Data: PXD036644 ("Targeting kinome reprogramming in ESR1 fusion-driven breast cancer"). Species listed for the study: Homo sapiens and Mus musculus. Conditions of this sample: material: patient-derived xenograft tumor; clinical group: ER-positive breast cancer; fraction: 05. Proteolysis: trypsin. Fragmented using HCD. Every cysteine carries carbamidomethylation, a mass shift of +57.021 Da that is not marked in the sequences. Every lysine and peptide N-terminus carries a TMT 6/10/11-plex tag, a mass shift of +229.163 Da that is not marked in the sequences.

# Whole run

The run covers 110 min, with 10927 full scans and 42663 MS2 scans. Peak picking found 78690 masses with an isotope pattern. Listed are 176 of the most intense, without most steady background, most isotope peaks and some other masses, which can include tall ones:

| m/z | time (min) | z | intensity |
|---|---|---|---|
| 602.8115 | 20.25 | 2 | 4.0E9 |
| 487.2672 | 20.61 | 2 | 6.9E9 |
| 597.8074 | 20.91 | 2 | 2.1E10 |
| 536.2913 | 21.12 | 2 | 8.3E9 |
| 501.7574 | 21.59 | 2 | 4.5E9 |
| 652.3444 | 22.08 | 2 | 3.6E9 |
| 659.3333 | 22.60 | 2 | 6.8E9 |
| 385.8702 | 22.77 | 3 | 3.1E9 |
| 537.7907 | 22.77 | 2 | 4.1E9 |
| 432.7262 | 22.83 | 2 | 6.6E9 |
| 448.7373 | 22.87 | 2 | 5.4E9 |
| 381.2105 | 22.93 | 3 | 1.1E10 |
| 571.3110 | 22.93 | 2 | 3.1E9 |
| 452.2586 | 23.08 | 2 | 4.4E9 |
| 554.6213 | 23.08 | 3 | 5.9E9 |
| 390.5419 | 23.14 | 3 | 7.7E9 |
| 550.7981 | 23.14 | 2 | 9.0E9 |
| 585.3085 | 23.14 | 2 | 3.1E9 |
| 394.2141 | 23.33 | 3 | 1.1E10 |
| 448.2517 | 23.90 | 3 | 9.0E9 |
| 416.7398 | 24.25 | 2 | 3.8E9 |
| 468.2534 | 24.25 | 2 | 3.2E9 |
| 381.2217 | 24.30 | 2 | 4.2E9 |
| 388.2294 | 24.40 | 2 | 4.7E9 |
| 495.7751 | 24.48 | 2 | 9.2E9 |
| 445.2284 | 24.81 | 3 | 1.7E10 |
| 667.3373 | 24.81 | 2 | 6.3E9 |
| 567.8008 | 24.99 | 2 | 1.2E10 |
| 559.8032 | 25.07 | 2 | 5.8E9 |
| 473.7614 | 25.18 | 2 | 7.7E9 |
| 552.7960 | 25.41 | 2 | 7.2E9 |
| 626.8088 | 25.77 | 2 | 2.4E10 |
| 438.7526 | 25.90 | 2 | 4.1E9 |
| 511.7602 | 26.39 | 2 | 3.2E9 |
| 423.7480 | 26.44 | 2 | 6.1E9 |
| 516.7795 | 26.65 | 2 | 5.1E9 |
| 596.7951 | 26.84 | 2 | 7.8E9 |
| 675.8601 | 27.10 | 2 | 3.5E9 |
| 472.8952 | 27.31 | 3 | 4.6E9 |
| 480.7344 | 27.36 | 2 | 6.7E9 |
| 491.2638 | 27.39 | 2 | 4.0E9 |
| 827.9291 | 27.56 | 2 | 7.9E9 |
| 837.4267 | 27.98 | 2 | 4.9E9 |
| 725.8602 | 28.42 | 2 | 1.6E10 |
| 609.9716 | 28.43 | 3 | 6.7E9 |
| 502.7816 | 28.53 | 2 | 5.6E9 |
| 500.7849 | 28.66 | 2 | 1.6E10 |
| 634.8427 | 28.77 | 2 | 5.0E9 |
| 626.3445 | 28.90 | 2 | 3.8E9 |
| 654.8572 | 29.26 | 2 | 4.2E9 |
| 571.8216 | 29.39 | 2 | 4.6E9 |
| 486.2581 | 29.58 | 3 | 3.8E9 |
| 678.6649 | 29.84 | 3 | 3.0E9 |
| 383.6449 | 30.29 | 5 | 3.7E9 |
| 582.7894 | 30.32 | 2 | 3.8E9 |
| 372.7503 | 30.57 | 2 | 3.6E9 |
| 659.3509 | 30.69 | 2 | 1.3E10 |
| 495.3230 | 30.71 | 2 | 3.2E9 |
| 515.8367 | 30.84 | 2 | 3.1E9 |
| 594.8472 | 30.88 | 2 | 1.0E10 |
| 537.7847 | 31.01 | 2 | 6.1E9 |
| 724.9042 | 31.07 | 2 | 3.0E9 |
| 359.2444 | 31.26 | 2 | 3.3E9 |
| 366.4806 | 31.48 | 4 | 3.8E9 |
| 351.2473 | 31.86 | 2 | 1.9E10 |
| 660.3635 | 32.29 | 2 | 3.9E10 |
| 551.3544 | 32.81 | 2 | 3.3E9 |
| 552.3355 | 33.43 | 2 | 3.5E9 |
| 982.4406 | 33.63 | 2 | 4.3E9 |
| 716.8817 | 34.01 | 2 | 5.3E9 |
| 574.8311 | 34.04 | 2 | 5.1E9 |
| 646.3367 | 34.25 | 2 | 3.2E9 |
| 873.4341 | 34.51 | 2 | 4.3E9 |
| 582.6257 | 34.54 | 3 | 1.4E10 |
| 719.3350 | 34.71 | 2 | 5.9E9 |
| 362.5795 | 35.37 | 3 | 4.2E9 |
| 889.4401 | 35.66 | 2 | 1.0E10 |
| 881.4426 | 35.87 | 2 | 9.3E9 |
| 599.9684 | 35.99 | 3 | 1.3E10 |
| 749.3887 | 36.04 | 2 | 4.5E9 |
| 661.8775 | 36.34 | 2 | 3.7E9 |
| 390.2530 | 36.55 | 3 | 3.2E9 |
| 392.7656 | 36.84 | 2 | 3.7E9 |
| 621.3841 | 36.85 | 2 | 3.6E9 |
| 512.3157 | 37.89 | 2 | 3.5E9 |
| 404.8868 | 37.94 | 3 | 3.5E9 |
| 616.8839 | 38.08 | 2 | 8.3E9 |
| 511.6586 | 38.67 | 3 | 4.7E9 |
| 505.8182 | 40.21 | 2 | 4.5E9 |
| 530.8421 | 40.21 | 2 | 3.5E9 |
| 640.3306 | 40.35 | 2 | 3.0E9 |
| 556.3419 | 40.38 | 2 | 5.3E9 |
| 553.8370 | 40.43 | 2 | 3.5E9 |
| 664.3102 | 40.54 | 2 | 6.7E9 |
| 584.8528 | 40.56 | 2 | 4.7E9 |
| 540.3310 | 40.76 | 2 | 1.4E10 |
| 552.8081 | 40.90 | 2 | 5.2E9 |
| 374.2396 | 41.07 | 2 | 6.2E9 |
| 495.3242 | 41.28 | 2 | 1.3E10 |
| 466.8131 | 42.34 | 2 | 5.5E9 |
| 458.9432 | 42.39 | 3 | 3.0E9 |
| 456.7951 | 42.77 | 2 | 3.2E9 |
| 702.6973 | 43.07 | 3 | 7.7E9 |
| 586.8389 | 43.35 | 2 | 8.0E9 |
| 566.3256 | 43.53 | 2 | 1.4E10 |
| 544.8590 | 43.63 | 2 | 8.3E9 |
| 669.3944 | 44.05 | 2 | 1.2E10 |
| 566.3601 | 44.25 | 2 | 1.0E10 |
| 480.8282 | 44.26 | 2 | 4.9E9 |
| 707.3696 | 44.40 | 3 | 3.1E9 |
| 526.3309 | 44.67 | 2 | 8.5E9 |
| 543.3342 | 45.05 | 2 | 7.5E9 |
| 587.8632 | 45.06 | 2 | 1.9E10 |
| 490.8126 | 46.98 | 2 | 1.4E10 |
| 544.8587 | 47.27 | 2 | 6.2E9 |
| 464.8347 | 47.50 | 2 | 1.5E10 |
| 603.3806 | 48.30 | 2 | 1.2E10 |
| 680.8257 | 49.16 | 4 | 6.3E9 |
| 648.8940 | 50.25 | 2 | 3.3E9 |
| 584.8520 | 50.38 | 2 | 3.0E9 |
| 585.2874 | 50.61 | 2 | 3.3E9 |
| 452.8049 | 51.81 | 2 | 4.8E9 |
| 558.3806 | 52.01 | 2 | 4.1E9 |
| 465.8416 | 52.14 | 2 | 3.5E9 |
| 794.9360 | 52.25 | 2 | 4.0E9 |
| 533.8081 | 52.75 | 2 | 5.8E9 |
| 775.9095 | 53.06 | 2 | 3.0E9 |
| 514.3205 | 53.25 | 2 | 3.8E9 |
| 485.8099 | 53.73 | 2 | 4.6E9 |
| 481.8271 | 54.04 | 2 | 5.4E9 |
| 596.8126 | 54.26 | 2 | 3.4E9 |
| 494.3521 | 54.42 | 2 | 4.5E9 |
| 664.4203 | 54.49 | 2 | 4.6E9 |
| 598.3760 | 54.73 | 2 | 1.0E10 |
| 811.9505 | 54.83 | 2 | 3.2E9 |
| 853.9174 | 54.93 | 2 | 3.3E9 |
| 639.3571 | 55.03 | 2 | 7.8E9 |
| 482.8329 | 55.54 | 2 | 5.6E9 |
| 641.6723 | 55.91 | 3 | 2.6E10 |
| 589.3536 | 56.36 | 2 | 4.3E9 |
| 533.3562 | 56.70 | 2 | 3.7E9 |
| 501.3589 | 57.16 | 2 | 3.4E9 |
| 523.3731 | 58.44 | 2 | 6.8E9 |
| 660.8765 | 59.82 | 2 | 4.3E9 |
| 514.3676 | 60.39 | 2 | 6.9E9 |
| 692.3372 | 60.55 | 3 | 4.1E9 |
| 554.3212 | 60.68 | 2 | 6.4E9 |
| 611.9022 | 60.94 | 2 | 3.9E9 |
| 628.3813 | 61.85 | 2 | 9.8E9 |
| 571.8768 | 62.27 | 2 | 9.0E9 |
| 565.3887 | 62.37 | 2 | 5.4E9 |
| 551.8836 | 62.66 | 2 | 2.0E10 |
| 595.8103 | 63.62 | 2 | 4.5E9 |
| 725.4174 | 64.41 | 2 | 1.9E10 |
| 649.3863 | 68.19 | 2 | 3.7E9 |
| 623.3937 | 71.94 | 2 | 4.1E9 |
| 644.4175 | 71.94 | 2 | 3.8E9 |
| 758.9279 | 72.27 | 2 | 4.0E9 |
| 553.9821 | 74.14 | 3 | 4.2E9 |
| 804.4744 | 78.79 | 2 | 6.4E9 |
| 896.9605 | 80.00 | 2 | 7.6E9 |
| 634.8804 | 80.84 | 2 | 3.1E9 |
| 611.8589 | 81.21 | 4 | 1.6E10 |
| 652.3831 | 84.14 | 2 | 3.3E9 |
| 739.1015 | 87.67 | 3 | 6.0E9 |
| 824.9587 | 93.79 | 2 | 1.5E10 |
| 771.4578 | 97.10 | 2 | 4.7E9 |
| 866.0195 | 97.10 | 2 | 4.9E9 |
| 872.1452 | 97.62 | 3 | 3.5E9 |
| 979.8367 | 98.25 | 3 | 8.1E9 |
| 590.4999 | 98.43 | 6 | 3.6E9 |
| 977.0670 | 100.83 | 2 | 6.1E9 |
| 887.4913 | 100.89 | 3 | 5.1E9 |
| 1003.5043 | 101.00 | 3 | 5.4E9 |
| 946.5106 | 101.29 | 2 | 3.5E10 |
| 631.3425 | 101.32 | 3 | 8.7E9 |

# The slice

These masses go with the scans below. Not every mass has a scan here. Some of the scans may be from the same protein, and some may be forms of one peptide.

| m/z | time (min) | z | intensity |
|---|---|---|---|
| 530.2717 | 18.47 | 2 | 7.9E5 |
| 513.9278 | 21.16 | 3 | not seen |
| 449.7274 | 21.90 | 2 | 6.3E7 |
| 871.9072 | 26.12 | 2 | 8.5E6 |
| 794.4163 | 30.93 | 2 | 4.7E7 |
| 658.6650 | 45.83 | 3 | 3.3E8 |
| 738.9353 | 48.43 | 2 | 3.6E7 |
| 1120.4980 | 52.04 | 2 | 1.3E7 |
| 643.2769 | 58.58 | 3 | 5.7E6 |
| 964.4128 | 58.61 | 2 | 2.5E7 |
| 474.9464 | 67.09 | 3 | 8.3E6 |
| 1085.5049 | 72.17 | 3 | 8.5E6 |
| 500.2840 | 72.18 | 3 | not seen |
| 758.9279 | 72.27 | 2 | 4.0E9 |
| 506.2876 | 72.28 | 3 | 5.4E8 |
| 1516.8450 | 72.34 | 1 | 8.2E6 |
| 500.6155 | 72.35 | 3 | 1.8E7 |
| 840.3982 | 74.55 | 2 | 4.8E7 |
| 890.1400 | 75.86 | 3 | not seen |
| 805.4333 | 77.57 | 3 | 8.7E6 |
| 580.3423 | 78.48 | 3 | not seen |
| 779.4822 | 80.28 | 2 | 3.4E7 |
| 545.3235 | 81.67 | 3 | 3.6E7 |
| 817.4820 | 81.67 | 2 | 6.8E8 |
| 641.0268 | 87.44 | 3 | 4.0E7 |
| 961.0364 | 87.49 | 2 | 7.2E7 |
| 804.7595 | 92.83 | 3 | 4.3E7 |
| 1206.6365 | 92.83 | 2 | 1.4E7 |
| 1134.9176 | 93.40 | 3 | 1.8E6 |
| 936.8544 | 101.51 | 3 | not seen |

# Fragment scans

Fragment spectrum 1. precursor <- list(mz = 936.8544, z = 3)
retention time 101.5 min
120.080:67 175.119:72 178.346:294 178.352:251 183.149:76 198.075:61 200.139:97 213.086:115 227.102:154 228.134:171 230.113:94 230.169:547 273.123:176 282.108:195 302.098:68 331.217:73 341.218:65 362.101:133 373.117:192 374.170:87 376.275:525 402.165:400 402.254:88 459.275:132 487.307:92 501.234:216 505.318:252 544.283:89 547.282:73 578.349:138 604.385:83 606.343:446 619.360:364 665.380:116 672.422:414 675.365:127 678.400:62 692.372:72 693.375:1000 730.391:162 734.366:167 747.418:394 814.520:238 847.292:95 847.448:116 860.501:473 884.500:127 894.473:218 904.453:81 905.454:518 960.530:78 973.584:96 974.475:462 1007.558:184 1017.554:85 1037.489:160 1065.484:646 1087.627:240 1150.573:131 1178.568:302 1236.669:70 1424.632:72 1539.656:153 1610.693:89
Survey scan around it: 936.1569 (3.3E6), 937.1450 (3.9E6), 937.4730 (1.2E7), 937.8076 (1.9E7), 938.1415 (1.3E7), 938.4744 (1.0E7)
Assignment: FSLTSELLDSESLTELPLVEK [0.90]
Protein: AP-4 complex subunit epsilon-1 (AP4E1, Q9UPM8)
Fragment assignments: [(376.275, "y1+"), (505.318, "y2+"), (604.385, "y3+"), (814.520, "y5+"), (678.400, "b4+"), (894.473, "b6+"), (1007.558, "b7+"), (487.307, "y2-H2O+"), (747.418, "b5-H2O+"), (120.080, "F immonium"), (230.169, "whole tag")]

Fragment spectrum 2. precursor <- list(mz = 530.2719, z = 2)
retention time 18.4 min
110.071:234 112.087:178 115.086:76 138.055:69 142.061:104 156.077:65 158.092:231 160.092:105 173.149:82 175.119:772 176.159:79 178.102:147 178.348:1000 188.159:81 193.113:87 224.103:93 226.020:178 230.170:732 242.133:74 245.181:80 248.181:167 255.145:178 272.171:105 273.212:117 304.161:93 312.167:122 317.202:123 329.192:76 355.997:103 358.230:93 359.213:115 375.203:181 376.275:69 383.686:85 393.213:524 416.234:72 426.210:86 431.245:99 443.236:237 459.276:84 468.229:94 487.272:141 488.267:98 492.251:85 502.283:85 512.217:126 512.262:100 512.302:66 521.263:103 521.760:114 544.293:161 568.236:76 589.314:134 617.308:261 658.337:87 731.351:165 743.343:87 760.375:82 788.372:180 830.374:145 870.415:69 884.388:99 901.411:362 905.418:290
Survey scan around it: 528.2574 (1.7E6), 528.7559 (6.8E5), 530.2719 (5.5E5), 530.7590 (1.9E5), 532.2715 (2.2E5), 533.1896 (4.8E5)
Assignment: SNGENGPR [0.99]
Protein: TBC1 domain family member 10A (TBC1D10A, Q9BXI6)
Fragment assignments: [(175.119, "y1+"), (272.171, "y2+"), (329.192, "y3+"), (443.236, "y4+"), (743.343, "y7+"), (317.202, "b1+"), (431.245, "b2+"), (488.267, "b3+"), (617.308, "b4+"), (731.351, "b5+"), (788.372, "b6+"), (158.092, "y1-NH3+"), (255.145, "y2-NH3+"), (312.167, "y3-NH3+"), (426.210, "y4-NH3+"), (589.314, "a4+"), (760.375, "a6+"), (521.263, "precursor-H2O++"), (521.760, "precursor-NH3++"), (112.087, "R-NH3 immonium"), (230.170, "whole tag")]

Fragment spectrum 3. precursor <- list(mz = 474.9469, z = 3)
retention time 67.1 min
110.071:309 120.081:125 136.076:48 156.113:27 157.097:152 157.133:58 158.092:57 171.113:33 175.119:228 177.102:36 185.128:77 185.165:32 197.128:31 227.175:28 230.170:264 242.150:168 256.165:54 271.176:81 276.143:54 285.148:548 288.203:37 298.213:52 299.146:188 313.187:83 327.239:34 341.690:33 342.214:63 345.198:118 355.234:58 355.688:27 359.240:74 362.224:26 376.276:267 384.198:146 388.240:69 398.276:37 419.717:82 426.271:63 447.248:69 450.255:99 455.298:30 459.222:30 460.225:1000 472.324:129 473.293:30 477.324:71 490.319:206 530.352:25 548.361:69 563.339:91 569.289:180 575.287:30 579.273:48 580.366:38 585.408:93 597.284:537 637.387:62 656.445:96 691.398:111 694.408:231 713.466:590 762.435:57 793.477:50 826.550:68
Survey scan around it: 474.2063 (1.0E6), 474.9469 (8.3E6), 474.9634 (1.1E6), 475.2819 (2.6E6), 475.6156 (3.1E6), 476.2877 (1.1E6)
Assignment: DDHIGALLALR [0.99]
Protein: Exocyst complex component 3 (Exoc3, Q6KAR6, Mus musculus)
Fragment assignments: [(175.119, "y1+"), (288.203, "y2+"), (359.240, "y3+"), (472.324, "y4+"), (585.408, "y5+"), (656.445, "y6+"), (713.466, "y7+"), (826.550, "y8+"), (345.198, "b1+"), (460.225, "b2+"), (597.284, "b3+"), (299.146, "b3++"), (355.688, "b4++"), (384.198, "b5++"), (419.717, "b6++"), (158.092, "y1-NH3+"), (271.176, "y2-NH3+"), (342.214, "y3-NH3+"), (455.298, "y4-NH3+"), (579.273, "b3-H2O+"), (569.289, "a3+"), (157.133, "int(AL-CO)"), (171.113, "int(IG)"), (185.128, "int(AL)"), (227.175, "int(LL)"), (242.150, "int(IGA)"), (298.213, "int(ALL)"), (355.234, "int(IGAL)"), (110.071, "H immonium"), (230.170, "whole tag")]

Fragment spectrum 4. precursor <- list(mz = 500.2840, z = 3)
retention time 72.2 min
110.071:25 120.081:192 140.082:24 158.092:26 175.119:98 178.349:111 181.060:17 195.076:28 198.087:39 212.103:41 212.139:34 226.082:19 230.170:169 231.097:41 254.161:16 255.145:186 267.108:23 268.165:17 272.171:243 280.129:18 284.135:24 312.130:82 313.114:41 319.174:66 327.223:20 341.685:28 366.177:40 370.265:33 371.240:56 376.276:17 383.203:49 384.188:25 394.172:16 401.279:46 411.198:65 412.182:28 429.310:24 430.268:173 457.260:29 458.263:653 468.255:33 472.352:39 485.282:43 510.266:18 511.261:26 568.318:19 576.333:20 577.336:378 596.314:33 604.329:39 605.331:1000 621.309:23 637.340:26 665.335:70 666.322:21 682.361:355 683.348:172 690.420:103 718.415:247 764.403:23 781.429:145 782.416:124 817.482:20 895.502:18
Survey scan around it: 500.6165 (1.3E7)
Assignment: PMFIVNT[Dehydrated]NVPR [0.85]
Protein: Macrophage migration inhibitory factor (MIF, P14174)
Fragment assignments: [(175.119, "y1+"), (272.171, "y2+"), (371.240, "y3+"), (485.282, "y4+"), (568.318, "y5+"), (682.361, "y6+"), (341.685, "y6++"), (781.429, "y7+"), (327.223, "b1+"), (458.263, "b2+"), (605.331, "b3+"), (718.415, "b4+"), (817.482, "b5+"), (158.092, "y1-NH3+"), (254.161, "y2-H2O+"), (255.145, "y2-NH3+"), (468.255, "y4-NH3+"), (665.335, "y6-NH3+"), (764.403, "y7-NH3+"), (430.268, "a2+"), (577.336, "a3+"), (690.420, "a4+"), (198.087, "int(NT[Dehydrated])"), (312.130, "int(NT[Dehydrated]N)"), (411.198, "int(VNT[Dehydrated]N)"), (120.081, "F immonium"), (230.170, "whole tag")]

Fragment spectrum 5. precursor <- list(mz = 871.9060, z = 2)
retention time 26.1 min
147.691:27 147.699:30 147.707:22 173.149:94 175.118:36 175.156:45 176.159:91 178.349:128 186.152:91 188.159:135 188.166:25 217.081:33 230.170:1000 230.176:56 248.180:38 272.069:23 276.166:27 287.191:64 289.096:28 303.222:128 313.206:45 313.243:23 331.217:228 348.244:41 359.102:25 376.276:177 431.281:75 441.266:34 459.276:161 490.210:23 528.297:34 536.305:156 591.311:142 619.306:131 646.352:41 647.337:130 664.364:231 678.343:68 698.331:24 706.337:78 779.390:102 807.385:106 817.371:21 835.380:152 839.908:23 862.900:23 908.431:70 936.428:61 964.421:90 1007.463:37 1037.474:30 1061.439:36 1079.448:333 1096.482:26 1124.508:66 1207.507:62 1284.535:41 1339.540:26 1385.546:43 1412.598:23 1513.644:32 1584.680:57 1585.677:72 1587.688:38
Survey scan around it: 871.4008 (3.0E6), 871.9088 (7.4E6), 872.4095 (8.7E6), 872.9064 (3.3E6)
Assignment: TQCSEEDQCK [0.99]
Protein: Protein fem-1 homolog B (FEM1B, Q9UK73)
Fragment assignments: [(376.276, "y1+"), (536.305, "y2+"), (664.364, "y3+"), (779.390, "y4+"), (908.431, "y5+"), (1037.474, "y6+"), (1124.508, "y7+"), (1284.535, "y8+"), (1412.598, "y9+"), (331.217, "b1+"), (459.276, "b2+"), (619.306, "b3+"), (706.337, "b4+"), (835.380, "b5+"), (964.421, "b6+"), (1079.448, "b7+"), (1207.507, "b8+"), (646.352, "y3-H2O+"), (647.337, "y3-NH3+"), (441.266, "b2-H2O+"), (817.371, "b5-H2O+"), (1061.439, "b7-H2O+"), (303.222, "a1+"), (431.281, "a2+"), (591.311, "a3+"), (678.343, "a4+"), (807.385, "a5+"), (936.428, "a6+"), (862.900, "precursor-H2O++"), (217.081, "int(SE)"), (289.096, "int(QC)"), (230.170, "whole tag")]

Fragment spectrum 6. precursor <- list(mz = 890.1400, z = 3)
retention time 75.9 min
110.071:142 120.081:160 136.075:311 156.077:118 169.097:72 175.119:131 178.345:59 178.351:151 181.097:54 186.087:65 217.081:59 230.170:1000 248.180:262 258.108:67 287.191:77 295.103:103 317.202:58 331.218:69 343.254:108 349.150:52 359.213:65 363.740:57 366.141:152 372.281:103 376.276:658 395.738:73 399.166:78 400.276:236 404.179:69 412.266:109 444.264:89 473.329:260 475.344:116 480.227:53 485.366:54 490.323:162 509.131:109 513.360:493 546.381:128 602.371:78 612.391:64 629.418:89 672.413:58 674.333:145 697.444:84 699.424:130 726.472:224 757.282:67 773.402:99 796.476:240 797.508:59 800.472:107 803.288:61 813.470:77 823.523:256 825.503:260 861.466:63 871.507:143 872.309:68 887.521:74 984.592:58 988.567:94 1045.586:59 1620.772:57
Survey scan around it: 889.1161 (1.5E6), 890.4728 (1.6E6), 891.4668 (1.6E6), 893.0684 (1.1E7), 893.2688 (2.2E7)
Assignment: GLLPSQYGQEVYDTPPM[Oxidation]AVK selected as M+1 [0.85]; GLLPSQYGQEVYDTPP[Oxidation]MAVK selected as M+1 [0.10]
Localization is not certain.
Protein: Breast cancer anti-estrogen resistance protein 1 (BCAR1, P56945)
Fragment assignments (top candidate): [(376.276, "y1+"), (475.344, "y2+"), (546.381, "y3+"), (395.738, "y5++"), (887.521, "y6+"), (444.264, "y6++"), (287.191, "b1+"), (400.276, "b2+"), (513.360, "b3+"), (697.444, "b5+"), (825.503, "b6+"), (988.567, "b7+"), (1045.586, "b8+"), (629.418, "y4-CH4SO+"), (726.472, "y5-CH4SO+"), (363.740, "y5-CH4SO++"), (823.523, "y6-CH4SO+"), (412.266, "y6-CH4SO++"), (372.281, "a2+"), (485.366, "a3+"), (797.508, "a6+"), (349.150, "int(QYG)"), (136.075, "Y immonium"), (230.170, "whole tag")]

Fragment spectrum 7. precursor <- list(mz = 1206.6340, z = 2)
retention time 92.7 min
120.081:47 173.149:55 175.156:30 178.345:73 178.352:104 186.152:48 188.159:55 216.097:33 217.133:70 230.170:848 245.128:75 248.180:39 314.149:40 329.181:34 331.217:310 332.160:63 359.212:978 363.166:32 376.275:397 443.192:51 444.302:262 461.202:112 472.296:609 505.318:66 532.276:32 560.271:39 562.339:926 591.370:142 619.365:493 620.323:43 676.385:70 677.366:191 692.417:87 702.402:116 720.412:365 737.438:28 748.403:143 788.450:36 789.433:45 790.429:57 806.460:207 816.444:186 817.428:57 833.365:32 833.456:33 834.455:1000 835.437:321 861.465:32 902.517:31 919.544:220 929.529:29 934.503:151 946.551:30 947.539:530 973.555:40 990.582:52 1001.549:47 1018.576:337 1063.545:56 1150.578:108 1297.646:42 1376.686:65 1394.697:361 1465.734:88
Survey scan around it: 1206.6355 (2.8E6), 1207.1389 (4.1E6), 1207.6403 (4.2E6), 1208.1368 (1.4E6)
Assignment: EIFTNLAPFSEVSADGEK [0.99]
Protein: DENN domain-containing protein 10 (DENND10, Q8TCE6) (or a close relative)
Fragment assignments: [(376.275, "y1+"), (505.318, "y2+"), (562.339, "y3+"), (677.366, "y4+"), (748.403, "y5+"), (835.437, "y6+"), (934.503, "y7+"), (1063.545, "y8+"), (1150.578, "y9+"), (1297.646, "y10+"), (1394.697, "y11+"), (1465.734, "y12+"), (359.212, "b1+"), (472.296, "b2+"), (619.365, "b3+"), (720.412, "b4+"), (834.455, "b5+"), (947.539, "b6+"), (1018.576, "b7+"), (1376.686, "y11-H2O+"), (702.402, "b4-H2O+"), (816.444, "b5-H2O+"), (817.428, "b5-NH3+"), (929.529, "b6-H2O+"), (1001.549, "b7-NH3+"), (331.217, "a1+"), (444.302, "a2+"), (591.370, "a3+"), (692.417, "a4+"), (806.460, "a5+"), (919.544, "a6+"), (990.582, "a7+"), (216.097, "int(TN)"), (217.133, "int(PF-CO)"), (245.128, "int(PF)"), (314.149, "int(PFS-H2O)"), (329.181, "int(TNL)"), (332.160, "int(PFS)"), (363.166, "int(FTN)"), (461.202, "int(PFSE)"), (560.271, "int(PFSEV)"), (120.081, "F immonium"), (230.170, "whole tag")]

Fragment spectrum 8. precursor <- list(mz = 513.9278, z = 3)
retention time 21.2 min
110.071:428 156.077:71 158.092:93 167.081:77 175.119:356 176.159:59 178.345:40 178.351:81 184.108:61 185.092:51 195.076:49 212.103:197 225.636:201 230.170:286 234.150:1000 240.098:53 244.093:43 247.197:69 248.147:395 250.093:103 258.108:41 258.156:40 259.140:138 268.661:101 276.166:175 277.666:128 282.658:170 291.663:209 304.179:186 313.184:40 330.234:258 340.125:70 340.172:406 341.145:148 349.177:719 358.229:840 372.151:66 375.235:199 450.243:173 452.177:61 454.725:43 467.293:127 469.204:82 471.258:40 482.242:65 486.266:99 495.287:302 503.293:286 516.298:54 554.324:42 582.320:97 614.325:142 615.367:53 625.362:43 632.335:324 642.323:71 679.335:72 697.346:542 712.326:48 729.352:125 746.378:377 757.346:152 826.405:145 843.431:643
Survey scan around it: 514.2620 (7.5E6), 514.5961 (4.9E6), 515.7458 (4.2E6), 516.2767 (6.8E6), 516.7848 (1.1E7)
Assignment: QHSDPNEQVTR [0.99]
Protein: Transcription factor AP-2-alpha (TFAP2A, P05549)
Fragment assignments: [(175.119, "y1+"), (276.166, "y2+"), (375.235, "y3+"), (503.293, "y4+"), (632.335, "y5+"), (746.378, "y6+"), (843.431, "y7+"), (358.229, "b1+"), (495.287, "b2+"), (248.147, "b2++"), (582.320, "b3+"), (291.663, "b3++"), (697.346, "b4+"), (349.177, "b4++"), (454.725, "b6++"), (158.092, "y1-NH3+"), (258.156, "y2-H2O+"), (259.140, "y2-NH3+"), (486.266, "y4-NH3+"), (614.325, "y5-H2O+"), (729.352, "y6-NH3+"), (826.405, "y7-NH3+"), (282.658, "b3-H2O++"), (679.335, "b4-H2O+"), (340.172, "b4-H2O++"), (330.234, "a1+"), (467.293, "a2+"), (554.324, "a3+"), (184.108, "int(PN-CO)"), (212.103, "int(PN)"), (240.098, "int(EQ-H2O)"), (244.093, "int(NE)"), (258.108, "int(EQ)"), (340.125, "int(HSD)"), (341.145, "int(PNE)"), (372.151, "int(NEQ)"), (469.204, "int(PNEQ)"), (110.071, "H immonium"), (230.170, "whole tag")]

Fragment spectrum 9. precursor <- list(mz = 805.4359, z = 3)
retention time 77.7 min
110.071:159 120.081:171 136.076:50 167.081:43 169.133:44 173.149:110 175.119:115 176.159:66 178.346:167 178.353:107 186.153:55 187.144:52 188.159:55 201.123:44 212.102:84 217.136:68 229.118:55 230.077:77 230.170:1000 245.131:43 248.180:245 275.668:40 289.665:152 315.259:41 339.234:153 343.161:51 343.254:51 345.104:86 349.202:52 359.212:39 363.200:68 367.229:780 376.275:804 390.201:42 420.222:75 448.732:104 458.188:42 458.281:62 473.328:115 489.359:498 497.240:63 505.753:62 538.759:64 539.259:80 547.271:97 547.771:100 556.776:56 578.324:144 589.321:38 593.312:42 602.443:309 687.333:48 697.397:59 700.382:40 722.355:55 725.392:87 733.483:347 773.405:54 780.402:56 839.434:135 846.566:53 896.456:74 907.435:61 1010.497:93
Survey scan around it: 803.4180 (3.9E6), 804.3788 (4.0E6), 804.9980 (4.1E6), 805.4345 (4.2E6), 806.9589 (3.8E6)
Assignment: HPNFNGNTLDNDIMLIK [0.99]
Protein: Trypsin (P00761, Sus scrofa), a common contaminant
Fragment assignments: [(376.275, "y1+"), (489.359, "y2+"), (602.443, "y3+"), (733.483, "y4+"), (846.566, "y5+"), (367.229, "b1+"), (578.324, "b3+"), (289.665, "b3++"), (725.392, "b4+"), (363.200, "b4++"), (839.434, "b5+"), (420.222, "b5++"), (896.456, "b6+"), (448.732, "b6++"), (1010.497, "b7+"), (505.753, "b7++"), (497.240, "b7-NH3++"), (547.271, "b8-H2O++"), (339.234, "a1+"), (697.397, "a4+"), (201.123, "int(LD-CO)"), (212.102, "int(PN)"), (217.136, "int(IM-CO)"), (229.118, "int(LD)"), (230.077, "int(DN)"), (245.131, "int(IM)"), (343.161, "int(LDN)"), (345.104, "int(DND)"), (458.188, "int(LDND)"), (110.071, "H immonium"), (120.081, "F immonium"), (230.170, "whole tag"), (547.771, "b8-H2O++ isotope")]

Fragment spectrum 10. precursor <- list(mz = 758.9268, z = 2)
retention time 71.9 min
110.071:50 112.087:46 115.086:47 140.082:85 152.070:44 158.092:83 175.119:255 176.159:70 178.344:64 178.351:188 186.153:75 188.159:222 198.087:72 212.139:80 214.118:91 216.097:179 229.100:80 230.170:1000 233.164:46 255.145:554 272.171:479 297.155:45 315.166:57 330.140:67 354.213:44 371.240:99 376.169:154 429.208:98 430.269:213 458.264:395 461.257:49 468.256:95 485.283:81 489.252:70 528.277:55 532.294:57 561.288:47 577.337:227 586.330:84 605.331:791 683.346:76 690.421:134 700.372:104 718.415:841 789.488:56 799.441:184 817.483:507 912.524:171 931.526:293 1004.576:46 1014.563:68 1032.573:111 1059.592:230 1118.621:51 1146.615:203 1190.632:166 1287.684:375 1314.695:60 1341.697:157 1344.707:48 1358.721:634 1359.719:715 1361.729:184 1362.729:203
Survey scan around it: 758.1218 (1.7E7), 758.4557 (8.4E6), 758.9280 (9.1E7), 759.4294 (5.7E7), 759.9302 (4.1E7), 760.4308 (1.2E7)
Relative to scan 4, the neutral mass is about 18.01 Da heavier. Shared peaks include scan 4's b2+, b3+, b4+, b5+, y1+, y2+, y3+ and y4+. Moved by the same mass: scan 4's y5+ to 586.330, y6+ to 700.372, y7+ to 799.441.
Assignment: PMFIVNTNVPR [0.99]
Protein: Macrophage migration inhibitory factor (MIF, P14174)
Fragment assignments: [(175.119, "y1+"), (272.171, "y2+"), (371.240, "y3+"), (485.283, "y4+"), (586.330, "y5+"), (700.372, "y6+"), (799.441, "y7+"), (912.524, "y8+"), (1059.592, "y9+"), (1190.632, "y10+"), (458.264, "b2+"), (605.331, "b3+"), (718.415, "b4+"), (817.483, "b5+"), (931.526, "b6+"), (1032.573, "b7+"), (1146.615, "b8+"), (158.092, "y1-NH3+"), (255.145, "y2-NH3+"), (354.213, "y3-NH3+"), (468.256, "y4-NH3+"), (683.346, "y6-NH3+"), (1014.563, "b7-H2O+"), (430.269, "a2+"), (577.337, "a3+"), (690.421, "a4+"), (789.488, "a5+"), (1004.576, "a7+"), (1118.621, "a8+"), (198.087, "int(NT-H2O)"), (214.118, "int(VN)"), (216.097, "int(NT)"), (297.155, "int(VNT-H2O)"), (315.166, "int(VNT)"), (330.140, "int(NTN)"), (429.208, "int(VNTN)"), (112.087, "R-NH3 immonium"), (230.170, "whole tag")]

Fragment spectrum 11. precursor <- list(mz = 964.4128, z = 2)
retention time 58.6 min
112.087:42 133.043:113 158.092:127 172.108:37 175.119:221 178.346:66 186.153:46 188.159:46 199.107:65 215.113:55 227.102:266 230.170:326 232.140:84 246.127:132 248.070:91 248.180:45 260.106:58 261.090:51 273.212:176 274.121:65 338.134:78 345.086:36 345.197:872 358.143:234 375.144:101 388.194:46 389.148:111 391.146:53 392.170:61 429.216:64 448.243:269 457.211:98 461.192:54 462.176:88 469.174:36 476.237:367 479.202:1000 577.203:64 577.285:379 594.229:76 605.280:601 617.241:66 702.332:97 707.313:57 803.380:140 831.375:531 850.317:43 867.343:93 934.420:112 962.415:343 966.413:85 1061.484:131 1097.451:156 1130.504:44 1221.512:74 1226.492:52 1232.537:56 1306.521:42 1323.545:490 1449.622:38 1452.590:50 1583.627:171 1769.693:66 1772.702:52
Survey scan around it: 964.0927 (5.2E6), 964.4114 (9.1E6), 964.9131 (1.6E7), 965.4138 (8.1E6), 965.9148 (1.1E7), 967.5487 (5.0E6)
Assignment: DMEPEMVCIDSCGR [0.99]
Protein: Exosome complex component RRP40 (EXOSC3, Q9NQT5)
Fragment assignments: [(175.119, "y1+"), (232.140, "y2+"), (392.170, "y3+"), (479.202, "y4+"), (594.229, "y5+"), (707.313, "y6+"), (867.343, "y7+"), (966.413, "y8+"), (1097.451, "y9+"), (1226.492, "y10+"), (1323.545, "y11+"), (1452.590, "y12+"), (1583.627, "y13+"), (345.197, "b1+"), (476.237, "b2+"), (605.280, "b3+"), (702.332, "b4+"), (831.375, "b5+"), (962.415, "b6+"), (1061.484, "b7+"), (1221.512, "b8+"), (1449.622, "b10+"), (158.092, "y1-NH3+"), (215.113, "y2-NH3+"), (375.144, "y3-NH3+"), (461.192, "y4-H2O+"), (462.176, "y4-NH3+"), (577.203, "y5-NH3+"), (850.317, "y7-NH3+"), (1306.521, "y11-NH3+"), (448.243, "a2+"), (577.285, "a3+"), (803.380, "a5+"), (934.420, "a6+"), (199.107, "int(EP-CO)"), (227.102, "int(EP)"), (246.127, "int(CI-CO)"), (248.070, "int(SC)"), (260.106, "int(VC)"), (261.090, "int(ME)"), (274.121, "int(CI)"), (358.143, "int(MEP)"), (389.148, "int(CID)"), (391.146, "int(MVC)"), (457.211, "int(PEMV)"), (617.241, "int(PEMVC)"), (112.087, "R-NH3 immonium"), (133.043, "C(cam) immonium"), (230.170, "whole tag")]

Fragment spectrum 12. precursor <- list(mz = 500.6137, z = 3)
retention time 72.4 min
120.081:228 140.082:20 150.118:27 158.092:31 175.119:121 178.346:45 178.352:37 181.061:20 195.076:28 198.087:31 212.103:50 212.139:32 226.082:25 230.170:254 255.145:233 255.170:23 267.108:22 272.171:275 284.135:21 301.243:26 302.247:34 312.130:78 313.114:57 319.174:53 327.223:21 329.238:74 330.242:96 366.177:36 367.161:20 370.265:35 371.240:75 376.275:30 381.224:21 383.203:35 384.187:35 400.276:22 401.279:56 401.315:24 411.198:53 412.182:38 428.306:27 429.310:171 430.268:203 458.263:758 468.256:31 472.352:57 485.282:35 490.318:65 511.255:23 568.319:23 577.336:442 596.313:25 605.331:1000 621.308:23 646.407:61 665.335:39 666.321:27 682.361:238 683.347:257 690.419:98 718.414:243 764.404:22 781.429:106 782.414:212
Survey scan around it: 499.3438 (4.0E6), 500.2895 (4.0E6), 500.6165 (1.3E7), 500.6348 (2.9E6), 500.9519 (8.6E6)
Relative to scan 10, this peptide measures about 17.02 Da lighter. Shared peaks include that scan's b2+, b3+, b4+, y1+, y2+, y3+ and y4+. Shifted by that mass: that scan's y6+ to 683.347, y7+ to 782.414.
Assignment: PMFIVN[Ammonia-loss]TNVPR [0.70]
Protein: Macrophage migration inhibitory factor (MIF, P14174), if the peptide is right
Fragment assignments: [(175.119, "y1+"), (272.171, "y2+"), (371.240, "y3+"), (485.282, "y4+"), (683.347, "y6+"), (782.414, "y7+"), (327.223, "b1+"), (458.263, "b2+"), (605.331, "b3+"), (718.414, "b4+"), (158.092, "y1-NH3+"), (255.145, "y2-NH3+"), (468.256, "y4-NH3+"), (568.319, "y5-H2O+"), (665.335, "y6-H2O+"), (666.321, "y6-NH3+"), (764.404, "y7-H2O+"), (430.268, "a2+"), (577.336, "a3+"), (690.419, "a4+"), (313.114, "int(N[Ammonia-loss]TN)"), (412.182, "int(VN[Ammonia-loss]TN)"), (120.081, "F immonium"), (230.170, "whole tag")]

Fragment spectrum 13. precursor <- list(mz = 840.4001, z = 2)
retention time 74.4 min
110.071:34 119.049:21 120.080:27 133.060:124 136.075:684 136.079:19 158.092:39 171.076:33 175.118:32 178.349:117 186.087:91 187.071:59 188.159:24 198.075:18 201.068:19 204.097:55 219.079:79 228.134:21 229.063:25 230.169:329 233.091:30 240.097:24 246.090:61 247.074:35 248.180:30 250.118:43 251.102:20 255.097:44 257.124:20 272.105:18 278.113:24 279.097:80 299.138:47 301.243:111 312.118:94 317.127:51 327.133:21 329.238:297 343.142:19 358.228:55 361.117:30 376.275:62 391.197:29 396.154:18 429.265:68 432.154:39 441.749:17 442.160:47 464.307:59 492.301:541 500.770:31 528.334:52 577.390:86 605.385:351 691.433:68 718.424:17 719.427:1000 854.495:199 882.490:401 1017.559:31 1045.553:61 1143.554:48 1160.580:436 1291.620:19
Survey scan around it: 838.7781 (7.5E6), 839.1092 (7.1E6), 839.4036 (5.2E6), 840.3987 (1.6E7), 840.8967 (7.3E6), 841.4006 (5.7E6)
Assignment: VYINYYDMNAAN [0.99]
Protein: Macrophage migration inhibitory factor (MIF, P14174)
Fragment assignments: [(133.060, "y1+"), (204.097, "y2+"), (329.238, "b1+"), (492.301, "b2+"), (605.385, "b3+"), (719.427, "b4+"), (882.490, "b5+"), (1045.553, "b6+"), (1160.580, "b7+"), (1291.620, "b8+"), (186.087, "y2-H2O+"), (187.071, "y2-NH3+"), (257.124, "y3-H2O+"), (1143.554, "b7-NH3+"), (301.243, "a1+"), (464.307, "a2+"), (577.390, "a3+"), (691.433, "a4+"), (854.495, "a5+"), (1017.559, "a6+"), (219.079, "int(DM-CO)"), (228.134, "int(IN)"), (246.090, "int(MN)"), (247.074, "int(DM)"), (250.118, "int(NY-CO)"), (251.102, "int(YD-CO)"), (278.113, "int(NY)"), (279.097, "int(YD)"), (299.138, "int(YY-CO)"), (317.127, "int(MNA)"), (327.133, "int(YY)"), (361.117, "int(DMN)"), (391.197, "int(YIN)"), (432.154, "int(DMNA)"), (442.160, "int(YYD)"), (136.075, "Y immonium"), (230.169, "whole tag")]

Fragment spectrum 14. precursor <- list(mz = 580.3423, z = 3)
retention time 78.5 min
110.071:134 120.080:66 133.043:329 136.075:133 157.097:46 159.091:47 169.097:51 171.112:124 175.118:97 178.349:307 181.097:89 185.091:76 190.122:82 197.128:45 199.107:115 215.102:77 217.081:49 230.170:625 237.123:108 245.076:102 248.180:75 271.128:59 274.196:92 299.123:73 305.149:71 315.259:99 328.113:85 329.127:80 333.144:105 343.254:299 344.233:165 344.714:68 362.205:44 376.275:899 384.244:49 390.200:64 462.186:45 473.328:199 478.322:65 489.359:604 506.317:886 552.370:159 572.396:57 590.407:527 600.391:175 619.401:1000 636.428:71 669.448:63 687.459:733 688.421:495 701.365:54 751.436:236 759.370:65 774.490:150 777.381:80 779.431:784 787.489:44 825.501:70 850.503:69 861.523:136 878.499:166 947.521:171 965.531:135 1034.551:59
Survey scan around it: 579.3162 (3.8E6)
Assignment: LYLCVSSPTIK [0.99]
Protein: Cytoplasmic polyadenylation element-binding protein 2 (CPEB2, Q7Z5Q1) (or a close relative)
Fragment assignments: [(376.275, "y1+"), (489.359, "y2+"), (590.407, "y3+"), (687.459, "y4+"), (344.233, "y4++"), (774.490, "y5+"), (861.523, "y6+"), (343.254, "b1+"), (506.317, "b2+"), (619.401, "b3+"), (779.431, "b4+"), (878.499, "b5+"), (965.531, "b6+"), (572.396, "y3-H2O+"), (669.448, "y4-H2O+"), (947.521, "b6-H2O+"), (1034.551, "b7-H2O+"), (315.259, "a1+"), (478.322, "a2+"), (751.436, "a4+"), (850.503, "a5+"), (157.097, "int(SP-CO)"), (171.112, "int(PT-CO)"), (181.097, "int(PT-H2O)"), (185.091, "int(SP)"), (199.107, "int(PT)"), (133.043, "C(cam) immonium"), (136.075, "Y immonium"), (230.170, "whole tag")]

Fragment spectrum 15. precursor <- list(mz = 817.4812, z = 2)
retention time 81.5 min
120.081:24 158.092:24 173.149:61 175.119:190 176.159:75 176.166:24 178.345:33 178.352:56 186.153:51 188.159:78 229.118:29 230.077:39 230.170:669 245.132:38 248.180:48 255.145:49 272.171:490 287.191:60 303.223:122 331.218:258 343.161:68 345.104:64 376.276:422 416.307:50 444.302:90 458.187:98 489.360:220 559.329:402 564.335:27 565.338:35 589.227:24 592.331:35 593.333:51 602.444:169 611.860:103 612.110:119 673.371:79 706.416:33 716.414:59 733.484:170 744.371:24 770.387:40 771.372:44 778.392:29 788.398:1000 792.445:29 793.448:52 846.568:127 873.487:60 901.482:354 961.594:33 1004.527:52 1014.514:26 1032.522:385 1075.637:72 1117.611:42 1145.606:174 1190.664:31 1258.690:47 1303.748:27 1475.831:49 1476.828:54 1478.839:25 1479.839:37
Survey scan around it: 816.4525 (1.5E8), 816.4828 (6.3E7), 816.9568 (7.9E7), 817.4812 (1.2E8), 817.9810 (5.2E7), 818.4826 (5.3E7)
Relative to scan 9, the neutral mass is about 780.34 Da lighter. Shared peaks include scan 9's y1+, y2+, y3+, y4+ and y5+.
Assignment: TLDNDIMLIK [0.99]
Protein: Trypsin (P00761, Sus scrofa) (or a close relative), a common contaminant
Fragment assignments: [(376.276, "y1+"), (489.360, "y2+"), (602.444, "y3+"), (733.484, "y4+"), (846.568, "y5+"), (961.594, "y6+"), (1075.637, "y7+"), (1190.664, "y8+"), (1303.748, "y9+"), (331.218, "b1+"), (444.302, "b2+"), (559.329, "b3+"), (673.371, "b4+"), (788.398, "b5+"), (901.482, "b6+"), (1032.522, "b7+"), (1145.606, "b8+"), (1258.690, "b9+"), (770.387, "b5-H2O+"), (771.372, "b5-NH3+"), (1014.514, "b7-H2O+"), (303.223, "a1+"), (416.307, "a2+"), (873.487, "a6+"), (1004.527, "a7+"), (1117.611, "a8+"), (229.118, "int(LD)"), (230.077, "int(DN)"), (245.132, "int(IM)"), (343.161, "int(LDN)"), (345.104, "int(DND)"), (458.187, "int(LDND)"), (230.170, "whole tag")]

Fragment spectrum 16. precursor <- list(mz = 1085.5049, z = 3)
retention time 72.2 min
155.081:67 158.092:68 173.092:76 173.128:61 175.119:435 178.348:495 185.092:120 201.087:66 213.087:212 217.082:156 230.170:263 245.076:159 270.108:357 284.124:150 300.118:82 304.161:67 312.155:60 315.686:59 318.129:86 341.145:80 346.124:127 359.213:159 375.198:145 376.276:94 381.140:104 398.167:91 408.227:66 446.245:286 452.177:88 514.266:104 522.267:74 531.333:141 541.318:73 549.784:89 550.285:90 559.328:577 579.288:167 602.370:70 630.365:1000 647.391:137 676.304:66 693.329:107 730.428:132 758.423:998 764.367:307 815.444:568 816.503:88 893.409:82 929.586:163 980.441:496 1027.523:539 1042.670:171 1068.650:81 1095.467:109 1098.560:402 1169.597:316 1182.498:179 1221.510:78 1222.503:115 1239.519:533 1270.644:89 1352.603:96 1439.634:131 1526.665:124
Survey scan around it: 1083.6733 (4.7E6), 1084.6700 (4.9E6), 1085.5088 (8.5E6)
Assignment: ESLAQGPDAATTDELSSLGSDSEANGFAER [0.99]
Protein: TBC1 domain family member 10A (TBC1D10A, Q9BXI6)
Fragment assignments: [(175.119, "y1+"), (304.161, "y2+"), (375.198, "y3+"), (522.267, "y4+"), (579.288, "y5+"), (693.329, "y6+"), (764.367, "y7+"), (893.409, "y8+"), (980.441, "y9+"), (1095.467, "y10+"), (1182.498, "y11+"), (1239.519, "y12+"), (1352.603, "y13+"), (1439.634, "y14+"), (1526.665, "y15+"), (359.213, "b1+"), (446.245, "b2+"), (559.328, "b3+"), (630.365, "b4+"), (758.423, "b5+"), (815.444, "b6+"), (1027.523, "b8+"), (1098.560, "b9+"), (1169.597, "b10+"), (1270.644, "b11+"), (158.092, "y1-NH3+"), (676.304, "y6-NH3+"), (1221.510, "y12-H2O+"), (1222.503, "y12-NH3+"), (541.318, "b3-H2O+"), (531.333, "a3+"), (602.370, "a4+"), (730.428, "a5+"), (155.081, "int(GP)"), (173.092, "int(AT)"), (185.092, "int(PD-CO)"), (201.087, "int(EA)"), (213.087, "int(PD)"), (217.082, "int(TD)"), (245.076, "int(DE)"), (270.108, "int(GPD)"), (284.124, "int(PDA)"), (300.118, "int(TTD-H2O)"), (318.129, "int(TTD)"), (341.145, "int(GPDA)"), (346.124, "int(TDE)"), (398.167, "int(QGPD)"), (230.170, "whole tag")]

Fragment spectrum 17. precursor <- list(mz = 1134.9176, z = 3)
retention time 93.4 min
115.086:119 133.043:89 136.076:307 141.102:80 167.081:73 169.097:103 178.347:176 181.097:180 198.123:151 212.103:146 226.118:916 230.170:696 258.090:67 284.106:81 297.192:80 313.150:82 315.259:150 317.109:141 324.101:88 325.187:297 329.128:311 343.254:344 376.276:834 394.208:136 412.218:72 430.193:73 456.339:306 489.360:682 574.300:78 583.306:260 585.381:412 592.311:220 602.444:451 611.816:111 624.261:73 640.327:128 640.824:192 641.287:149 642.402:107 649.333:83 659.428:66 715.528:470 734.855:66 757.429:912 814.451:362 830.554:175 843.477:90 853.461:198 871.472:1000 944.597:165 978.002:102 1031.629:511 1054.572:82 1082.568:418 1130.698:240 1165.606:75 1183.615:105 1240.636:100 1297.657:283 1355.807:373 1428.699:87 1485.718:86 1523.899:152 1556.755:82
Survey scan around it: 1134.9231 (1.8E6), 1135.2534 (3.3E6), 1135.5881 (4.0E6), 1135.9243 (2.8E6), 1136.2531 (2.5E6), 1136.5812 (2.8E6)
Assignment: LLEGDGGPNTGGMGAYCPAPQVSNDLLLK [0.99]
Protein: Trifunctional purine biosynthetic protein adenosine-3 (GART, P22102)
Fragment assignments: [(376.276, "y1+"), (489.360, "y2+"), (602.444, "y3+"), (715.528, "y4+"), (830.554, "y5+"), (944.597, "y6+"), (1031.629, "y7+"), (1130.698, "y8+"), (1355.807, "y10+"), (1523.899, "y12+"), (343.254, "b1+"), (456.339, "b2+"), (585.381, "b3+"), (642.402, "b4+"), (757.429, "b5+"), (814.451, "b6+"), (871.472, "b7+"), (1082.568, "b9+"), (1183.615, "b10+"), (1240.636, "b11+"), (1297.657, "b12+"), (1428.699, "b13+"), (1485.718, "b14+"), (1556.755, "b15+"), (853.461, "b7-H2O+"), (1165.606, "b10-H2O+"), (315.259, "a1+"), (843.477, "a7+"), (1054.572, "a9+"), (141.102, "int(PA-CO)"), (169.097, "int(PA)"), (198.123, "int(PQ-CO)"), (212.103, "int(PN)"), (226.118, "int(PQ)"), (258.090, "int(CP)"), (313.150, "int(PNT)"), (317.109, "int(SND)"), (324.101, "int(YC)"), (325.187, "int(PQV)"), (329.128, "int(CPA)"), (394.208, "int(PAPQ)"), (412.218, "int(PQVS)"), (430.193, "int(SNDL)"), (641.287, "int(PQVSND)"), (133.043, "C(cam) immonium"), (136.076, "Y immonium"), (230.170, "whole tag")]

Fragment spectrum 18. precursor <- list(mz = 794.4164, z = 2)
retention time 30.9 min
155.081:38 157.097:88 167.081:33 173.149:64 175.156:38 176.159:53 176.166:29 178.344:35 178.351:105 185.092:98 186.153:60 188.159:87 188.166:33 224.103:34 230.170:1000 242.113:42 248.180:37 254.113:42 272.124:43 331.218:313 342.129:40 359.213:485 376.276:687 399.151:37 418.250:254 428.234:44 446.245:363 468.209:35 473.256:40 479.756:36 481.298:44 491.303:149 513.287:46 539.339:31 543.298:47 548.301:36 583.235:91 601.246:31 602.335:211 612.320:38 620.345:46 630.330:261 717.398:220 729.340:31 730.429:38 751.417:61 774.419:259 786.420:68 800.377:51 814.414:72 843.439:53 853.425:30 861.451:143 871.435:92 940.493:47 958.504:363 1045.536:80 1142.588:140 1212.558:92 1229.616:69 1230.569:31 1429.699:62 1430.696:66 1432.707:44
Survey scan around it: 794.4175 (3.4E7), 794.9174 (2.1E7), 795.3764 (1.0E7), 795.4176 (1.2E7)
Assignment: ESPSPSGPEDK [0.99]
Protein: MAP7 domain-containing protein 1 (Map7d1, A2AJI0, Mus musculus)
Fragment assignments: [(376.276, "y1+"), (491.303, "y2+"), (620.345, "y3+"), (717.398, "y4+"), (774.419, "y5+"), (861.451, "y6+"), (958.504, "y7+"), (479.756, "y7++"), (1045.536, "y8+"), (1142.588, "y9+"), (1229.616, "y10+"), (359.213, "b1+"), (446.245, "b2+"), (543.298, "b3+"), (630.330, "b4+"), (814.414, "b6+"), (871.435, "b7+"), (1212.558, "b10+"), (602.335, "y3-H2O+"), (843.439, "y6-H2O+"), (940.493, "y7-H2O+"), (428.234, "b2-H2O+"), (612.320, "b4-H2O+"), (853.425, "b7-H2O+"), (331.218, "a1+"), (418.250, "a2+"), (786.420, "a6+"), (155.081, "int(GP)"), (157.097, "int(SP-CO)"), (167.081, "int(SP-H2O)"), (185.092, "int(SP)"), (224.103, "int(PSG-H2O)"), (242.113, "int(PSG)"), (254.113, "int(SPS-H2O)"), (272.124, "int(SPS)"), (342.129, "int(PED)"), (399.151, "int(GPED)"), (468.209, "int(PSGPE)"), (583.235, "int(PSGPED)"), (230.170, "whole tag")]

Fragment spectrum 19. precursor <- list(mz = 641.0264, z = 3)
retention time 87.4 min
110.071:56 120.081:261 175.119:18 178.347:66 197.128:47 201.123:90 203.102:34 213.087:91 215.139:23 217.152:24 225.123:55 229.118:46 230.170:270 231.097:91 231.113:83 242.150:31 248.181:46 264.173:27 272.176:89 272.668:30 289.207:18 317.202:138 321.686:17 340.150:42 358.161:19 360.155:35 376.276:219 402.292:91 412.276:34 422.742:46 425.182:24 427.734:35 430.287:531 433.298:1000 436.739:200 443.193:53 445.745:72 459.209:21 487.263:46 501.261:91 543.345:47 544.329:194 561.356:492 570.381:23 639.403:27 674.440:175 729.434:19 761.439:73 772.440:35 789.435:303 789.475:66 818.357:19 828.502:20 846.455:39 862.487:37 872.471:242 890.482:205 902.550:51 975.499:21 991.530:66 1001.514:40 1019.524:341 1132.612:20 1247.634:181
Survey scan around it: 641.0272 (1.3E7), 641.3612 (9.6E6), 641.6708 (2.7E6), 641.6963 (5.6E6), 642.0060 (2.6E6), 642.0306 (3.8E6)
Assignment: SLPDFTELDLQGK [0.99]
Protein: MHC class II regulatory factor RFX1 (RFX1, P22670)
Fragment assignments: [(376.276, "y1+"), (433.298, "y2+"), (217.152, "y2++"), (561.356, "y3+"), (674.440, "y4+"), (902.550, "y6+"), (317.202, "b1+"), (430.287, "b2+"), (789.435, "b5+"), (890.482, "b6+"), (1019.524, "b7+"), (1132.612, "b8+"), (1247.634, "b9+"), (543.345, "y3-H2O+"), (544.329, "y3-NH3+"), (272.668, "y3-NH3++"), (772.440, "y5-NH3+"), (412.276, "b2-H2O+"), (872.471, "b6-H2O+"), (1001.514, "b7-H2O+"), (289.207, "a1+"), (402.292, "a2+"), (761.439, "a5+"), (862.487, "a6+"), (991.530, "a7+"), (201.123, "int(LD-CO)"), (203.102, "int(TE-CO)"), (213.087, "int(PD)"), (229.118, "int(LD)"), (231.097, "int(TE)"), (242.150, "int(LQ)"), (340.150, "int(ELD-H2O)"), (358.161, "int(ELD)"), (360.155, "int(PDF)"), (459.209, "int(TELD)"), (120.081, "F immonium"), (230.170, "whole tag")]

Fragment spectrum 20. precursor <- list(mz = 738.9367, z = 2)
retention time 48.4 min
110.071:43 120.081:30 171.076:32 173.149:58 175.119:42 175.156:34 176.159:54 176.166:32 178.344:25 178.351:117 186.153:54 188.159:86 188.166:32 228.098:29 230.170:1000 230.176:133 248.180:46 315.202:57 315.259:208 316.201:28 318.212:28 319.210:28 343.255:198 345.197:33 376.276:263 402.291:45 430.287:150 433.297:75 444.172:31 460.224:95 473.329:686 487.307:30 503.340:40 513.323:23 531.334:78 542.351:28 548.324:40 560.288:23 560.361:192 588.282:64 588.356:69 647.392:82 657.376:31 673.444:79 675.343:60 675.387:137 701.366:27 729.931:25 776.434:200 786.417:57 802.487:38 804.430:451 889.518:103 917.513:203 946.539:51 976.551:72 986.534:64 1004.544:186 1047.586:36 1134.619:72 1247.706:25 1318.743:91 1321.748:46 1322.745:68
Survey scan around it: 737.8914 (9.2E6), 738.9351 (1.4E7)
Assignment: LSTGSELSPK [0.99]
Protein: MAP7 domain-containing protein 1 (Map7d1, A2AJI0, Mus musculus)
Fragment assignments: [(376.276, "y1+"), (473.329, "y2+"), (560.361, "y3+"), (673.444, "y4+"), (802.487, "y5+"), (889.518, "y6+"), (946.539, "y7+"), (1047.586, "y8+"), (1134.619, "y9+"), (343.255, "b1+"), (430.287, "b2+"), (531.334, "b3+"), (588.356, "b4+"), (675.387, "b5+"), (804.430, "b6+"), (917.513, "b7+"), (1004.544, "b8+"), (542.351, "y3-H2O+"), (513.323, "b3-H2O+"), (657.376, "b5-H2O+"), (786.417, "b6-H2O+"), (986.534, "b8-H2O+"), (315.259, "a1+"), (402.291, "a2+"), (503.340, "a3+"), (647.392, "a5+"), (976.551, "a8+"), (729.931, "precursor-H2O++"), (230.170, "whole tag")]
Probable co-eluting peptide: DDQLLDDGK, 2+, precursor 738.90. Ions: y2+ 433.297, b2+ 460.224, y3+ 548.324, b3+ 588.282, b4+ 701.366, y5+ 776.434

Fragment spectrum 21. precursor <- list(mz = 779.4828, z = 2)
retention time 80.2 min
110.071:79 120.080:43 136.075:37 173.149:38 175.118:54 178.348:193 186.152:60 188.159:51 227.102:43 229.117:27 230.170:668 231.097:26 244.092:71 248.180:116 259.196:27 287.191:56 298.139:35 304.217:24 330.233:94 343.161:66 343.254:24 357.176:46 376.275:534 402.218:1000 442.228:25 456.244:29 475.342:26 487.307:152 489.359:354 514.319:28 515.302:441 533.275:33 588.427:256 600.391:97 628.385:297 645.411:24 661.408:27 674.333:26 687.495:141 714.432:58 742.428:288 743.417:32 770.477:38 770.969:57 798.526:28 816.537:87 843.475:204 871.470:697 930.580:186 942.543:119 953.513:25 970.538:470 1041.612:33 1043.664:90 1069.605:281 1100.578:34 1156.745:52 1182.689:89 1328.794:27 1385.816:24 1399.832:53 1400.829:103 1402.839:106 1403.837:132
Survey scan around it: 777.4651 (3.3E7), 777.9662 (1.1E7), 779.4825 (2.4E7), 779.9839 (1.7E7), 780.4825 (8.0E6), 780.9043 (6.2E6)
Assignment: GDIINEVVLK [0.99]
Protein: Torsin-3A (TOR3A, Q9H497)
Fragment assignments: [(376.275, "y1+"), (489.359, "y2+"), (588.427, "y3+"), (687.495, "y4+"), (816.537, "y5+"), (930.580, "y6+"), (1043.664, "y7+"), (1156.745, "y8+"), (287.191, "b1+"), (402.218, "b2+"), (515.302, "b3+"), (628.385, "b4+"), (742.428, "b5+"), (871.470, "b6+"), (970.538, "b7+"), (1069.605, "b8+"), (1182.689, "b9+"), (798.526, "y5-H2O+"), (953.513, "b7-NH3+"), (259.196, "a1+"), (487.307, "a3+"), (600.391, "a4+"), (714.432, "a5+"), (843.475, "a6+"), (942.543, "a7+"), (1041.612, "a8+"), (770.477, "precursor-H2O++"), (770.969, "precursor-NH3++"), (229.117, "int(DI)"), (244.092, "int(NE)"), (343.161, "int(NEV)"), (357.176, "int(INE)"), (442.228, "int(NEVV)"), (456.244, "int(DIIN)"), (230.170, "whole tag")]

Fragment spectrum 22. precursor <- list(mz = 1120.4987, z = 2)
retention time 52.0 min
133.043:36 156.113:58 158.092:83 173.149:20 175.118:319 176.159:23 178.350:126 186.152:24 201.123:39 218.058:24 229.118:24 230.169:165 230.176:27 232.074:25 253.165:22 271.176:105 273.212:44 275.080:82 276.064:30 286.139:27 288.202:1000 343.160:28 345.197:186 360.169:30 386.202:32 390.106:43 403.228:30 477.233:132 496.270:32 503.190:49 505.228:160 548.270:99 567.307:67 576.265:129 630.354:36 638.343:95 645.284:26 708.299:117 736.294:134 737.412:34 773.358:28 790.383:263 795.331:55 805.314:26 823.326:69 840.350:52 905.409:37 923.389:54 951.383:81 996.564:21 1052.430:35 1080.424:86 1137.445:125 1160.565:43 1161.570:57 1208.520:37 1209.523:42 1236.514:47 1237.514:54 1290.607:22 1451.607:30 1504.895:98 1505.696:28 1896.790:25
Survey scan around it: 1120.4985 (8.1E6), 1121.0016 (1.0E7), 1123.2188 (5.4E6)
Assignment: DCACSQEGVVDCGGIDLR [0.99]
Protein: Podocan (PODN, Q7Z5L7)
Fragment assignments: [(175.118, "y1+"), (288.202, "y2+"), (403.228, "y3+"), (630.354, "y6+"), (790.383, "y7+"), (905.409, "y8+"), (1160.565, "y11+"), (345.197, "b1+"), (505.228, "b2+"), (576.265, "b3+"), (736.294, "b4+"), (823.326, "b5+"), (951.383, "b6+"), (1080.424, "b7+"), (1137.445, "b8+"), (1236.514, "b9+"), (158.092, "y1-NH3+"), (271.176, "y2-NH3+"), (386.202, "y3-NH3+"), (773.358, "y7-NH3+"), (805.314, "b5-H2O+"), (477.233, "a2+"), (548.270, "a3+"), (708.299, "a4+"), (795.331, "a5+"), (923.389, "a6+"), (1052.430, "a7+"), (1208.520, "a9+"), (201.123, "int(ID-CO)"), (218.058, "int(CG)"), (229.118, "int(ID)"), (232.074, "int(CA)"), (275.080, "int(CGG)"), (276.064, "int(DC)"), (286.139, "int(EGV)"), (343.160, "int(GGID)"), (390.106, "int(DCGG)"), (133.043, "C(cam) immonium"), (230.169, "whole tag"), (1161.570, "y11+ isotope"), (1209.523, "a9+ isotope"), (1237.514, "b9+ isotope")]

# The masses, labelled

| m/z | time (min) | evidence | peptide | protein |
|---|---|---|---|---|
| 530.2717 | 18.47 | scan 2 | SNGENGPR | TBC1D10A |
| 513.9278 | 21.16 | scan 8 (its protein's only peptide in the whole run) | QHSDPNEQVTR | TFAP2A (rests on one peptide) |
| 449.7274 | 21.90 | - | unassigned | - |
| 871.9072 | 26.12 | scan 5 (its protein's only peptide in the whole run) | TQCSEEDQCK | FEM1B (rests on one peptide) |
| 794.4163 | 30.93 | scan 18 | ESPSPSGPEDK | Map7d1 |
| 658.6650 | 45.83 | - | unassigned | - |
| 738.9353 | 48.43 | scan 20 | LSTGSELSPK | Map7d1 |
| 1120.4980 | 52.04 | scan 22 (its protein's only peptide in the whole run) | DCACSQEGVVDCGGIDLR | PODN (rests on one peptide) |
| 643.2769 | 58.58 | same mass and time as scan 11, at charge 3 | DMEPEMVCIDSCGR | EXOSC3 |
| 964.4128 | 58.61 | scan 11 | DMEPEMVCIDSCGR | EXOSC3 |
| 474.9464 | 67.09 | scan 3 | DDHIGALLALR | Exoc3 |
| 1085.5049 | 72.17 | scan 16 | ESLAQGPDAATTDELSSLGSDSEANGFAER | TBC1D10A |
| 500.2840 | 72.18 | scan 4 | PMFIVNT[Dehydrated]NVPR | MIF |
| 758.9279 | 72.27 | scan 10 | PMFIVNTNVPR | MIF |
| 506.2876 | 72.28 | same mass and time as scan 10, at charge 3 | PMFIVNTNVPR | MIF |
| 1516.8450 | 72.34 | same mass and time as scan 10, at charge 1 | PMFIVNTNVPR | MIF |
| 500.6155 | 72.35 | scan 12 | PMFIVN[Ammonia-loss]TNVPR (uncertain) | MIF, if the peptide is right |
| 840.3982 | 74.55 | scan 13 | VYINYYDMNAAN | MIF |
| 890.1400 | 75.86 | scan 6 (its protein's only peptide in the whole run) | GLLPSQYGQEVYDTPPM[Oxidation]AVK selected as M+1 (site uncertain) | BCAR1 (rests on one peptide) |
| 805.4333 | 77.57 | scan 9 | HPNFNGNTLDNDIMLIK | Trypsin (P00761) of Sus scrofa, a contaminant |
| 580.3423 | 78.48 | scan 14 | LYLCVSSPTIK | CPEB2 (or a close relative) |
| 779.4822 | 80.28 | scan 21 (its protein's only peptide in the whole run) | GDIINEVVLK | TOR3A (rests on one peptide) |
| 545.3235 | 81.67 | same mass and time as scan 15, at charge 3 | TLDNDIMLIK | Trypsin (P00761) of Sus scrofa (or a close relative), a contaminant |
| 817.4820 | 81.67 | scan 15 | TLDNDIMLIK | Trypsin (P00761) of Sus scrofa (or a close relative), a contaminant |
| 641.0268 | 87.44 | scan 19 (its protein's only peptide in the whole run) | SLPDFTELDLQGK | RFX1 (rests on one peptide) |
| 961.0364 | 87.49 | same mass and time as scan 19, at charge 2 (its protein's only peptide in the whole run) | SLPDFTELDLQGK | RFX1 (rests on one peptide) |
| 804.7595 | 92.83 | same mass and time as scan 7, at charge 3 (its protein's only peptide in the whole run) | EIFTNLAPFSEVSADGEK | DENND10 (or a close relative) (rests on one peptide) |
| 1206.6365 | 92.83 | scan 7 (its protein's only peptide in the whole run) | EIFTNLAPFSEVSADGEK | DENND10 (or a close relative) (rests on one peptide) |
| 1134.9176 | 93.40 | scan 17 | LLEGDGGPNTGGMGAYCPAPQVSNDLLLK | GART |
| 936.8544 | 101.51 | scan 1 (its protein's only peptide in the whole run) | FSLTSELLDSESLTELPLVEK | AP4E1 (rests on one peptide) |

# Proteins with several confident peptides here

- Scans 2 and 16: 2 peptides of TBC1 domain family member 10A (TBC1D10A, Q9BXI6). These scans cover residues 4-11 and 24-53 of its 508 residues.
- Scans 4, 10 and 13: 2 peptides of Macrophage migration inhibitory factor (MIF, P14174). These scans cover residues 2-12 and 95-106 of its 115 residues. Scan 12 may belong here too.
- Scans 9 and 15: 2 peptides of Trypsin (P00761, Sus scrofa), a common contaminant. These scans cover residues 81-97 of its 231 residues. 1 of the peptides could also come from a close relative.
- Scans 18 and 20: 2 peptides of MAP7 domain-containing protein 1 (Map7d1, A2AJI0, Mus musculus). These scans cover residues 453-462 and 516-526 of its 846 residues.